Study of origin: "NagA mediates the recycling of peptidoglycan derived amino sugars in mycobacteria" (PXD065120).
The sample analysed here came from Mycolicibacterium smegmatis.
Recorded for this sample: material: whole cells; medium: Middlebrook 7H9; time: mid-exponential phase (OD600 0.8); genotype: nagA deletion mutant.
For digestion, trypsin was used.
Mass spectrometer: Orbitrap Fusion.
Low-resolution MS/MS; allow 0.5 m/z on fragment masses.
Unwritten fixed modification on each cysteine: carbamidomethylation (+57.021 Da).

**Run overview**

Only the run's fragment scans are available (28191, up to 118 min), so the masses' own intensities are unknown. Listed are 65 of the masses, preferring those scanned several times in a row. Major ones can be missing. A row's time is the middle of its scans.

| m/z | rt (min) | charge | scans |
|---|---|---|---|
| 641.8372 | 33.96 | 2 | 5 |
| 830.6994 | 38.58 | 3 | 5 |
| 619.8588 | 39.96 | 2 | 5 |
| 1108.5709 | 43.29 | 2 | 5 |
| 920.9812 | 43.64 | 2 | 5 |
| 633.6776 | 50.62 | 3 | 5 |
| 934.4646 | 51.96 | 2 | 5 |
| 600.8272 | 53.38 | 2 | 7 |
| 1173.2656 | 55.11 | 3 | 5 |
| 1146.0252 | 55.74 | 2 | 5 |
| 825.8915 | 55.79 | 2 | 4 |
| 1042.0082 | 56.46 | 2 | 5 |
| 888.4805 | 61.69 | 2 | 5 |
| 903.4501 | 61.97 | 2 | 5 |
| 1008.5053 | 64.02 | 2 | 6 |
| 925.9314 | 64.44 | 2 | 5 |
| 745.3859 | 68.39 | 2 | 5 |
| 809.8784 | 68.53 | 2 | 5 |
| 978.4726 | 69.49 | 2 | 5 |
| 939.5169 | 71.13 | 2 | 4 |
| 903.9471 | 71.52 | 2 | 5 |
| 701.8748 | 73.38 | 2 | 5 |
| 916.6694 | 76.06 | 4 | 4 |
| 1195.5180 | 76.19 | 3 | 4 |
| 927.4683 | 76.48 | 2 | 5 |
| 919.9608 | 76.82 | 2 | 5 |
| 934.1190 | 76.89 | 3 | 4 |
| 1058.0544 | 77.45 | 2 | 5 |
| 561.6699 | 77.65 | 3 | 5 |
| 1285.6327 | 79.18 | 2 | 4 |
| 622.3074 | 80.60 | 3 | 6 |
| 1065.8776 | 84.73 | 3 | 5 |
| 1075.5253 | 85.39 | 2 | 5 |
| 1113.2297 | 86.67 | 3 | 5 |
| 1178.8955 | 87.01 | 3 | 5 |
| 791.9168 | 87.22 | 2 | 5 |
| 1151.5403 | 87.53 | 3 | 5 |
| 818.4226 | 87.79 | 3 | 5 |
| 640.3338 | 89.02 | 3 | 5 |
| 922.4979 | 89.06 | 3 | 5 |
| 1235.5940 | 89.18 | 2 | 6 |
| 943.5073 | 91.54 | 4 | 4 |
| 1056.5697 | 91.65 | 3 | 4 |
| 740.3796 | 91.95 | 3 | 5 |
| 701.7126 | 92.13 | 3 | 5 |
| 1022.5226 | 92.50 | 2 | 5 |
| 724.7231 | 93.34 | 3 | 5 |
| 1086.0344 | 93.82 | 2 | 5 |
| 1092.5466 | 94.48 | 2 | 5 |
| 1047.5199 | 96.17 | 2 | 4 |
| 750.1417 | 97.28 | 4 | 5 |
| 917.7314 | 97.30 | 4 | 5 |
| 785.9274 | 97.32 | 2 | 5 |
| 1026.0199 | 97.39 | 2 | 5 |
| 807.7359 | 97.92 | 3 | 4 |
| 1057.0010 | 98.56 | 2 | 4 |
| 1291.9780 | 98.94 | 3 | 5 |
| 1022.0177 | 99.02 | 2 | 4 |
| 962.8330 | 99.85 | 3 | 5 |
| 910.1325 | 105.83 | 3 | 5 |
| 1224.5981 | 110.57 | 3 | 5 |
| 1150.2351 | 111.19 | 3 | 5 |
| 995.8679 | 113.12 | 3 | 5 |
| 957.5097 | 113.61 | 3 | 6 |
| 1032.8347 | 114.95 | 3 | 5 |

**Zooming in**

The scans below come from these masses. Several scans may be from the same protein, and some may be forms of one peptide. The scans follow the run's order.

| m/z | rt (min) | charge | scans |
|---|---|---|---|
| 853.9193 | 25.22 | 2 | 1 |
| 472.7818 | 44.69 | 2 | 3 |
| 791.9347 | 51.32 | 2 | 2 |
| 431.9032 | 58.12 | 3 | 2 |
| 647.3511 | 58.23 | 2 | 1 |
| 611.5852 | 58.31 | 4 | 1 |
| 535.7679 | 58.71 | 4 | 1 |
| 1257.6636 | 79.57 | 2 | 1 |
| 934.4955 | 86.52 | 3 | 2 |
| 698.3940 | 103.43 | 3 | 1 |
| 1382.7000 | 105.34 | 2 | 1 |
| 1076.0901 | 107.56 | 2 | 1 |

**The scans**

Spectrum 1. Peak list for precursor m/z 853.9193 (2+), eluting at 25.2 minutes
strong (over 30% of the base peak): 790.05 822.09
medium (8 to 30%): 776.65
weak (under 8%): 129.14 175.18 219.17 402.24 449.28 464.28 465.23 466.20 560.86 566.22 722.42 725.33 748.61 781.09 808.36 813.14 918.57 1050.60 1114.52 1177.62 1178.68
Peptide call: M(ox)ASAAQGRPLIEM(ox)GSR
Reliability: very likely, 90%
Protein: Nicotinate phosphoribosyltransferase (MSMEI_4784, I7G6B0)
Annotation: 175.18 = y1; 466.20 = y4; 219.17 = b2

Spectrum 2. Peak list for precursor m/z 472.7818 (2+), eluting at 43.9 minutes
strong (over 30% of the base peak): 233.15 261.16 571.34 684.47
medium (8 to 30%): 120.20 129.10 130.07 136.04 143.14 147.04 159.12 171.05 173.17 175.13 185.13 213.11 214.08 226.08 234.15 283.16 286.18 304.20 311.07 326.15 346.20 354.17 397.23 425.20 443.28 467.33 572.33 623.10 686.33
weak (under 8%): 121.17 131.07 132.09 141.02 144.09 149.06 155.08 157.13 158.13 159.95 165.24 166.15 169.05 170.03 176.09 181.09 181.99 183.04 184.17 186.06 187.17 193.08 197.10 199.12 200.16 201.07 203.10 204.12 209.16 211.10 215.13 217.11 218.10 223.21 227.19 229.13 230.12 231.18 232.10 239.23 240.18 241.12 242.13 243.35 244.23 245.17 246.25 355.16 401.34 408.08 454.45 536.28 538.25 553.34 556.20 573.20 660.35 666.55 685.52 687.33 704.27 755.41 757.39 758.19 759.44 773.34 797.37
Peptide call: FLLPQGAAK
Reliability: near certain, 99%
Protein: Transcription termination/antitermination protein NusG (nusG, A0QS44)
Annotation: 147.04 = y1; 218.10 = y2; 346.20 = y4; 571.34 = y6; 286.18 = y6(2+); 684.47 = y7; 261.16 = b2; 129.10 = y1-H2O; 201.07 = y2-NH3; 233.15 = a2; 443.28 = a4; 572.33 = y6 iso1; 685.52 = y7 iso1

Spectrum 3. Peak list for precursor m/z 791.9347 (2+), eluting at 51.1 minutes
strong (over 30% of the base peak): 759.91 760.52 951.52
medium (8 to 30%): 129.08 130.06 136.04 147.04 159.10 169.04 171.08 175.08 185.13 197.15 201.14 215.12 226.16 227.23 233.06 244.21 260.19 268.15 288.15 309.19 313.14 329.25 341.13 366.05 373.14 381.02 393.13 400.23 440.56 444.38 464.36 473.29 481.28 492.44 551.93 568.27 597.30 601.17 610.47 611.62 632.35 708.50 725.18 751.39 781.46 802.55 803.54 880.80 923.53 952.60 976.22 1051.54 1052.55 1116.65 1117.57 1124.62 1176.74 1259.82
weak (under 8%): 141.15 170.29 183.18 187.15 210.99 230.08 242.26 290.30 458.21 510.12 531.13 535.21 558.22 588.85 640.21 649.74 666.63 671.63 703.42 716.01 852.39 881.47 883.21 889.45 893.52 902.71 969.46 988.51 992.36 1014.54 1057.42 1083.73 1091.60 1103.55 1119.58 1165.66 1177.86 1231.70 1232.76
Peptide call: RGLPIEDVAPAGM(ox)LK
Reliability: near certain, 99%
Protein: Small ribosomal subunit protein uS5 (rpsE, A0QSG6)
Annotation: 147.04 = y1; 260.19 = y2; 464.36 = y4; 535.21 = y5; 632.35 = y6; 703.42 = y7; 802.55 = y8; 781.46 = b7; 951.52 = b9; 1119.58 = b11; 1176.74 = b12; 242.26 = y2-H2O; 197.15 = b2-NH3; 309.19 = b3-H2O; 923.53 = a9; 1091.60 = a11; 129.08 = a1 or y1-H2O; 952.60 = b9 iso1; 1177.86 = b12 iso1

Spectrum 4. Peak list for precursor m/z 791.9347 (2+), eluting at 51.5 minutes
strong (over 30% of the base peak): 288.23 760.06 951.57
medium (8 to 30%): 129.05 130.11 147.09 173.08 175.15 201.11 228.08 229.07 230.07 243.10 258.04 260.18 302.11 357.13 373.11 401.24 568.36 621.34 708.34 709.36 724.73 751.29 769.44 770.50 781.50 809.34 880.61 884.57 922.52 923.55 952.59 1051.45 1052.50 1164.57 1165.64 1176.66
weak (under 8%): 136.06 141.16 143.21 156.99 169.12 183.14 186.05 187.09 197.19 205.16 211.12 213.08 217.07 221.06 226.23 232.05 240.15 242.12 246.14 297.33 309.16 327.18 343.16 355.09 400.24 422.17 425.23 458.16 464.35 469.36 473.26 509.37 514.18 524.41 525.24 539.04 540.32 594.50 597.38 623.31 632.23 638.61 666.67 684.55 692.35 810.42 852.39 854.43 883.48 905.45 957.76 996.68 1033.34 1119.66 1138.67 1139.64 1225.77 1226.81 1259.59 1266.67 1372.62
The same precursor as scan 3 and at about the same time. Shared peaks include scan 3's b7, b9, b11, b12, y1, y2, y4 and y6.
Peptide call: RGLPIEDVAPAGM(ox)LK
Reliability: near certain, 99%
Protein: Small ribosomal subunit protein uS5 (rpsE, A0QSG6)
Annotation: 147.09 = y1; 260.18 = y2; 464.35 = y4; 632.23 = y6; 327.18 = b3; 781.50 = b7; 880.61 = b8; 951.57 = b9; 1119.66 = b11; 1176.66 = b12; 242.12 = y2-H2O; 243.10 = y2-NH3; 197.19 = b2-NH3; 309.16 = b3-H2O; 186.05 = a2; 509.37 = a5; 923.55 = a9; 129.05 = a1 or y1-H2O; 952.59 = b9 iso1

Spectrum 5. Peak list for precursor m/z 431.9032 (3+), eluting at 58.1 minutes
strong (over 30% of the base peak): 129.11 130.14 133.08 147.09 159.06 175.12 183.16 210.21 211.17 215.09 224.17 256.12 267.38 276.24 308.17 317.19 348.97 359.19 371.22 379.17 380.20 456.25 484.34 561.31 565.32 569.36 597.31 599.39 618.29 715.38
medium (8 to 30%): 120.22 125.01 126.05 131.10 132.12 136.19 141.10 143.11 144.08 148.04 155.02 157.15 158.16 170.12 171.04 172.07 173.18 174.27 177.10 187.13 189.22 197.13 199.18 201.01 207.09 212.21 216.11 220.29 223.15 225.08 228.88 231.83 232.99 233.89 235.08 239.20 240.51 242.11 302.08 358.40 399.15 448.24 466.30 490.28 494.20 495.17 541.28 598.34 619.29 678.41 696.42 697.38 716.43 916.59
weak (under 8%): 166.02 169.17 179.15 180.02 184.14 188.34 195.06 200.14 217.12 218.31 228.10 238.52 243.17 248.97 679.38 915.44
Peptide call: AGLHSLPWDGLK
Reliability: near certain, 99%
Protein: Nicotinate phosphoribosyltransferase (MSMEI_4784, I7G6B0)
Annotation: 147.09 = y1; 317.19 = y3; 618.29 = y5; 715.38 = y6; 358.40 = y6(2+); 915.44 = y8; 242.11 = b3; 379.17 = b4; 466.30 = b5; 448.24 = b5-H2O; 129.11 = b2 or y1-H2O; 159.06 = imm W; 619.29 = y5 iso1; 716.43 = y6 iso1

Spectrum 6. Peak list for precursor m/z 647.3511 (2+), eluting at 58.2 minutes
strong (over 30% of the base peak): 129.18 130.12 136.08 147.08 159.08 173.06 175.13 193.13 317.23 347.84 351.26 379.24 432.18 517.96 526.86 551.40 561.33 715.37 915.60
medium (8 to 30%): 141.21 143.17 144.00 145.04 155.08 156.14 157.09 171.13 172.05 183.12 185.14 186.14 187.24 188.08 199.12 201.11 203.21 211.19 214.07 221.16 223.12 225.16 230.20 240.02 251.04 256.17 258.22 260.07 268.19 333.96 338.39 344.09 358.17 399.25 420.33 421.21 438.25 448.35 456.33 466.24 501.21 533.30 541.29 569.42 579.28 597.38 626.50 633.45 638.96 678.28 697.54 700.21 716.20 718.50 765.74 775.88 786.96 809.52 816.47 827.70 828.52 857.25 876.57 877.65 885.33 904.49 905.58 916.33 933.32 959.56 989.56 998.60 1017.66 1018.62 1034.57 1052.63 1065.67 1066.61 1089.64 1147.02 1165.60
Same neutral mass as scan 5, in a different charge state and at about the same time. The peaks in common include scan 5's b4, b5, y1, y3, y6, y6(2+) and y8.
Peptide call: AGLHSLPWDGLK
Reliability: near certain, 99%
Protein: Nicotinate phosphoribosyltransferase (MSMEI_4784, I7G6B0)
Annotation: 147.08 = y1; 260.07 = y2; 317.23 = y3; 432.18 = y4; 715.37 = y6; 358.17 = y6(2+); 828.52 = y7; 915.60 = y8; 1052.63 = y9; 526.86 = y9(2+); 1165.60 = y10; 379.24 = b4; 466.24 = b5; 579.28 = b6; 130.12 = y1-NH3; 561.33 = b6-H2O; 214.07 = a3; 351.26 = a4; 438.25 = a5; 129.18 = b2 or y1-H2O; 517.96 = b10(2+) or y9-H2O(2+); 1034.57 = b10 or y9-H2O; 159.08 = imm W; 716.20 = y6 iso1

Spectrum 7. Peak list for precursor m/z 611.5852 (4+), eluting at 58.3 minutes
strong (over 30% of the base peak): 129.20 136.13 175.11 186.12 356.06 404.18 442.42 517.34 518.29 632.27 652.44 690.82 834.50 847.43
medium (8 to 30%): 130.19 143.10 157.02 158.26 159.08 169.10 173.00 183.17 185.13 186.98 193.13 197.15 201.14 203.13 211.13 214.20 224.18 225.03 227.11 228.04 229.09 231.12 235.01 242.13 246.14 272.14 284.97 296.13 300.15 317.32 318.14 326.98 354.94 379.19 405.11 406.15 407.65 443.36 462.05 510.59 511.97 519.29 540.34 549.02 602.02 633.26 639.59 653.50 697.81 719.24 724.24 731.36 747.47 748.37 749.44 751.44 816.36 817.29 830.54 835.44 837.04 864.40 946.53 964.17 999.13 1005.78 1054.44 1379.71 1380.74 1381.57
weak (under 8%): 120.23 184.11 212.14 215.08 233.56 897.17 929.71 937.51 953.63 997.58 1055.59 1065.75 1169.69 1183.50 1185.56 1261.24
Peptide call: KLTVPLVAGGKPVEGYSDDLSAAR
Reliability: near certain, 99%
Protein: Nicotinate phosphoribosyltransferase (MSMEI_4784, I7G6B0)
Annotation: 175.11 = y1; 246.14 = y2; 317.32 = y3; 404.18 = y4; 517.34 = y5; 632.27 = y6; 747.47 = y7; 834.50 = y8; 997.58 = y9; 1054.44 = y10; 1183.50 = y11; 1379.71 = y13; 690.82 = y13(2+); 242.13 = b2; 442.42 = b4; 652.44 = b6; 326.98 = b6(2+); 751.44 = b7; 724.24 = b15(2+); 964.17 = b19(2+); 300.15 = y3-NH3; 816.36 = y8-H2O; 224.18 = b2-H2O; 214.20 = a2; 136.13 = imm Y; 405.11 = y4 iso1; 633.26 = y6 iso1; 653.50 = b6 iso1; 835.44 = y8 iso1; 1055.59 = y10 iso1

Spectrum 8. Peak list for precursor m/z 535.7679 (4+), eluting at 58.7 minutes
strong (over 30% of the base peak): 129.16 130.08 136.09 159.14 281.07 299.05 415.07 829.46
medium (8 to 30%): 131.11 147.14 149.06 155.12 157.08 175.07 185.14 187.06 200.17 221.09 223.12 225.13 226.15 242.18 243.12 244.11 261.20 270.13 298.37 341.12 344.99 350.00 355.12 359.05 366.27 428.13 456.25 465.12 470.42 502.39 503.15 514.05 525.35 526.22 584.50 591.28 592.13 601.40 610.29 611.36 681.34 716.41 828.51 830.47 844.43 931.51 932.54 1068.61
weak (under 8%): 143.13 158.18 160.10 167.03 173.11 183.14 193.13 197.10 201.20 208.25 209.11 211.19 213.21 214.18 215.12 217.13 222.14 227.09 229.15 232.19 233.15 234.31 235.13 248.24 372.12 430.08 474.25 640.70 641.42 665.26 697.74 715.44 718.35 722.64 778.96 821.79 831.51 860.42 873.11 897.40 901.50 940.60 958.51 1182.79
Peptide call: LKPGDWYVIHSYAGYENK
Reliability: near certain, 99%
Protein: Transcription termination/antitermination protein NusG (nusG, A0QS44)
Annotation: 147.14 = y1; 261.20 = y2; 610.29 = y5; 681.34 = y6; 844.43 = y7; 931.51 = y8; 1068.61 = y9; 591.28 = y10(2+); 873.11 = y14(2+); 901.50 = y15(2+); 242.18 = b2; 860.42 = b7; 584.50 = b15(3+); 940.60 = b16(2+); 129.16 = y1-H2O; 244.11 = y2-NH3; 225.13 = b2-NH3; 136.09 = imm Y; 159.14 = imm W; 932.54 = y8 iso1

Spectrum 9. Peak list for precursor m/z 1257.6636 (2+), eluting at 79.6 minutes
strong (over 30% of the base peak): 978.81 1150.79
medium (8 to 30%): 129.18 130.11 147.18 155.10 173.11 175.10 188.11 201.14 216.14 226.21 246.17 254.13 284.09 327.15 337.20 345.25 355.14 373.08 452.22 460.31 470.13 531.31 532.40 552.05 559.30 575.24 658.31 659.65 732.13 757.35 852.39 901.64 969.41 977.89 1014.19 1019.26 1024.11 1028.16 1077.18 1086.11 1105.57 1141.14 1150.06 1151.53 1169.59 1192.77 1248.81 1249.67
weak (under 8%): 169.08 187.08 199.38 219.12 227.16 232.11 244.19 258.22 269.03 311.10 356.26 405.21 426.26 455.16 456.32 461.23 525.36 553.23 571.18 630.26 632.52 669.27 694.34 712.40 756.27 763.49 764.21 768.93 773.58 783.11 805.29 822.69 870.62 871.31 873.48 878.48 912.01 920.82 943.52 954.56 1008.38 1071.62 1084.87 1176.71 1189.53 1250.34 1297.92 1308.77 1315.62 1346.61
Peptide call: NTPGVTGFVGATSRPSPLSLDDVVK
Reliability: near certain, 99%
Protein: Transcription termination/antitermination protein NusG (nusG, A0QS44)
Annotation: 147.18 = y1; 246.17 = y2; 345.25 = y3; 460.31 = y4; 575.24 = y5; 1169.59 = y11; 1150.06 = y23(2+); 216.14 = b2; 873.48 = b9; 1189.53 = b13; 1028.16 = b21(2+); 129.18 = y1-H2O; 1308.77 = y12-NH3; 452.22 = b5-NH3; 757.35 = b8-NH3; 188.11 = a2; 1248.81 = parent-H2O(2+); 461.23 = y4 iso1

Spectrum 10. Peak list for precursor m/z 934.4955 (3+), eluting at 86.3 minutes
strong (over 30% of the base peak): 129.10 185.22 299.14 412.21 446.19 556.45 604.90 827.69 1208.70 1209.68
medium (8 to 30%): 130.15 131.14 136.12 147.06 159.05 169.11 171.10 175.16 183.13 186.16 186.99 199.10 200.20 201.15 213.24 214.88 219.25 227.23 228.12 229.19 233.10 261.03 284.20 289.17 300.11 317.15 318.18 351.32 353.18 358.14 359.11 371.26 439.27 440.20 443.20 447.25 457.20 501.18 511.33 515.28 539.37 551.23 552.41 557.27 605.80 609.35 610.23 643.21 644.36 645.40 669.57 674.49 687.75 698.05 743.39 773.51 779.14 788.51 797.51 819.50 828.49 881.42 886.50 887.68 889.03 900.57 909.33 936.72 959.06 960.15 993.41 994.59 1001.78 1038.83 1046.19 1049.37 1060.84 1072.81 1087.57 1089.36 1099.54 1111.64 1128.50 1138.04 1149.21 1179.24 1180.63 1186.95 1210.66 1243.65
Peptide call: ASGTIVEEVVYPYGKPPQIESPLTAR
Reliability: near certain, 99%
Protein: Nicotinate phosphoribosyltransferase (MSMEI_4784, I7G6B0)
Annotation: 175.16 = y1; 644.36 = y6; 773.51 = y7; 1111.64 = y10; 556.45 = y10(2+); 1208.70 = y11; 604.90 = y11(2+); 779.14 = y14(2+); 827.69 = y15(2+); 909.33 = y16(2+); 1072.81 = y19(2+); 1186.95 = y21(2+); 159.05 = b2; 317.15 = b4; 797.51 = b15(2+); 228.12 = y2-H2O; 229.19 = y2-NH3; 539.37 = y5-H2O; 299.14 = b4-H2O; 412.21 = b5-H2O; 511.33 = b6-H2O; 886.50 = y8 or b9; 136.12 = imm Y; 1209.68 = y11 iso1

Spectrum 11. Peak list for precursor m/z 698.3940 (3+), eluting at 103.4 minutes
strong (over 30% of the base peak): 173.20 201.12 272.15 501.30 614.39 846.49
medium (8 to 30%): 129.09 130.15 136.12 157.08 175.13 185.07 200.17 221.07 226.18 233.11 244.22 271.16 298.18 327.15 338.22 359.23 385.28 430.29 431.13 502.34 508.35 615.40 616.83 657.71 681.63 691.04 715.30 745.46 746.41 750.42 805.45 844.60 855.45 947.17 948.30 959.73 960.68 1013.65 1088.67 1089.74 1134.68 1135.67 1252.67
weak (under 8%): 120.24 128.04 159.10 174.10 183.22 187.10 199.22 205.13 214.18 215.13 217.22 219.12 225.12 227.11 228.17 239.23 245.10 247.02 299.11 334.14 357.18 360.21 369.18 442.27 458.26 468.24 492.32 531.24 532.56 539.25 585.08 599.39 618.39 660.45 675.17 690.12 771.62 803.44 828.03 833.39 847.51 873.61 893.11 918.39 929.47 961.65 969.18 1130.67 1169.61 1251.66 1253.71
Peptide call: TVALLTDKYELTMLAAALR
Reliability: near certain, 99%
Protein: Nicotinate phosphoribosyltransferase (MSMEI_4784, I7G6B0)
Annotation: 175.13 = y1; 359.23 = y3; 430.29 = y4; 501.30 = y5; 614.39 = y6; 745.46 = y7; 846.49 = y8; 1088.67 = y10; 1251.66 = y11; 855.45 = y15(2+); 947.17 = y17(2+); 201.12 = b2; 272.15 = b3; 385.28 = b4; 599.39 = b6; 1134.68 = b10; 157.08 = y1-H2O; 271.16 = y2-NH3; 183.22 = b2-H2O; 173.20 = a2; 244.22 = a3; 136.12 = imm Y; 431.13 = y4 iso1; 502.34 = y5 iso1; 615.40 = y6 iso1; 746.41 = y7 iso1; 847.51 = y8 iso1; 1135.67 = b10 iso1

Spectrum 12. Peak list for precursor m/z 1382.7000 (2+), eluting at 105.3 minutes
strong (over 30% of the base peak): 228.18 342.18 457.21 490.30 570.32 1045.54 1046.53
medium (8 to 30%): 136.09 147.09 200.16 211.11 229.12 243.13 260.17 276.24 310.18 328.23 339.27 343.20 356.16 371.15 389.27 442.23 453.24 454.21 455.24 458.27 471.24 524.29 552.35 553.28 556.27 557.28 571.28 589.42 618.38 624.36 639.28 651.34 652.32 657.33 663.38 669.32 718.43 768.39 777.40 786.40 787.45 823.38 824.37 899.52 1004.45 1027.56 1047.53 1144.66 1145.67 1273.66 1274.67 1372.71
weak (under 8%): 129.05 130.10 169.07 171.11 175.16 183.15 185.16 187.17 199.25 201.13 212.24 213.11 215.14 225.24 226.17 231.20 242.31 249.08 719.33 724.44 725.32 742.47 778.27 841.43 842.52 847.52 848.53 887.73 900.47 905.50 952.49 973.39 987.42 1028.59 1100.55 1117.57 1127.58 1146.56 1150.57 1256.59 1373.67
Peptide call: VQNLDVGDYIFQVEVPTEEVTEIK
Reliability: near certain, 99%
Protein: Transcription termination/antitermination protein NusG (nusG, A0QS44)
Annotation: 147.09 = y1; 260.17 = y2; 389.27 = y3; 490.30 = y4; 589.42 = y5; 718.43 = y6; 847.52 = y7; 1045.54 = y9; 1144.66 = y10; 1273.66 = y11; 1372.71 = y12; 228.18 = b2; 342.18 = b3; 455.24 = b4; 570.32 = b5; 669.32 = b6; 841.43 = b8; 1004.45 = b9; 1117.57 = b10; 129.05 = y1-H2O; 130.10 = y1-NH3; 1027.56 = y9-H2O; 1127.58 = y10-NH3; 1256.59 = y11-NH3; 211.11 = b2-NH3; 552.35 = b5-H2O; 553.28 = b5-NH3; 651.34 = b6-H2O; 652.32 = b6-NH3; 823.38 = b8-H2O; 987.42 = b9-NH3; 1100.55 = b10-NH3; 200.16 = a2; 136.09 = imm Y; 571.28 = b5 iso1; 719.33 = y6 iso1; 1046.53 = y9 iso1; 1274.67 = y11 iso1

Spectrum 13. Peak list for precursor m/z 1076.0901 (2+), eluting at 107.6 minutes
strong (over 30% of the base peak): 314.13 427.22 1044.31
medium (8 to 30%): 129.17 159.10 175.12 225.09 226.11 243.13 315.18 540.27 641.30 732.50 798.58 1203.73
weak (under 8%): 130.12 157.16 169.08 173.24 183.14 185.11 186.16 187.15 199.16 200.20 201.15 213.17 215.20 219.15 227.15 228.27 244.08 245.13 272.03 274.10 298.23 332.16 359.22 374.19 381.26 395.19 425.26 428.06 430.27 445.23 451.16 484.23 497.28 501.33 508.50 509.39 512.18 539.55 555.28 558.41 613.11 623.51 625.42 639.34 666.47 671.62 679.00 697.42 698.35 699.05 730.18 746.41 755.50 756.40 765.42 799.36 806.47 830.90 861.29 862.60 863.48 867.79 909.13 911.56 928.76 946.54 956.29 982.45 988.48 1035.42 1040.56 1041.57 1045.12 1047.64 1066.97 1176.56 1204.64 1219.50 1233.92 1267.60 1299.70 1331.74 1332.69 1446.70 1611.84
Relative to scan 11, the neutral mass is about 58.01 Da heavier. The peaks in common include scan 11's y1, y3, y4 and y5.
Peptide call: (ac)-TVALLTDKYELTM(ox)LAAALR
Reliability: near certain, 99%
Protein: Nicotinate phosphoribosyltransferase (MSMEI_4784, I7G6B0)
Annotation: 175.12 = y1; 359.22 = y3; 430.27 = y4; 501.33 = y5; 862.60 = y8; 1267.60 = y11; 698.35 = y12(2+); 1611.84 = y14; 243.13 = b2; 314.13 = b3; 427.22 = b4; 540.27 = b5; 641.30 = b6; 1047.64 = b9; 1176.56 = b10; 157.16 = y1-H2O; 484.23 = y5-NH3; 225.09 = b2-H2O; 215.20 = a2; 428.06 = b4 iso1

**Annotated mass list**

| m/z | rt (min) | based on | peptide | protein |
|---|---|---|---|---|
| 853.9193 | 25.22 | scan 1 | M(ox)ASAAQGRPLIEM(ox)GSR | Nicotinate phosphoribosyltransferase (I7G6B0) |
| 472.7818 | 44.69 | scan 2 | FLLPQGAAK | nusG |
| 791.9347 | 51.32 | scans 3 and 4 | RGLPIEDVAPAGM(ox)LK | rpsE |
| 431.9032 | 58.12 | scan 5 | AGLHSLPWDGLK | Nicotinate phosphoribosyltransferase (I7G6B0) |
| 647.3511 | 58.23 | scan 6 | AGLHSLPWDGLK | Nicotinate phosphoribosyltransferase (I7G6B0) |
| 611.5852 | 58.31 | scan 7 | KLTVPLVAGGKPVEGYSDDLSAAR | Nicotinate phosphoribosyltransferase (I7G6B0) |
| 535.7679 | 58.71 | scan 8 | LKPGDWYVIHSYAGYENK | nusG |
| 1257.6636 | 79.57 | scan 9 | NTPGVTGFVGATSRPSPLSLDDVVK | nusG |
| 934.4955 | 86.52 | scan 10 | ASGTIVEEVVYPYGKPPQIESPLTAR | Nicotinate phosphoribosyltransferase (I7G6B0) |
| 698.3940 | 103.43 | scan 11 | TVALLTDKYELTMLAAALR | Nicotinate phosphoribosyltransferase (I7G6B0) |
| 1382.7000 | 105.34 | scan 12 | VQNLDVGDYIFQVEVPTEEVTEIK | nusG |
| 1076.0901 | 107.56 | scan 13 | (ac)-TVALLTDKYELTM(ox)LAAALR | Nicotinate phosphoribosyltransferase (I7G6B0) |

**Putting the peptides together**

- Scans 1, 5, 6, 7, 10, 11 and 13: 5 peptides of Nicotinate phosphoribosyltransferase (MSMEI_4784, I7G6B0). These scans cover residues 2-20, 139-154, 352-401 and 406-417 of its 434 residues.
- Scans 2, 8, 9 and 12: 4 peptides of Transcription termination/antitermination protein NusG (nusG, A0QS44). These scans cover residues 85-102, 111-134 and 166-199 of its 280 residues.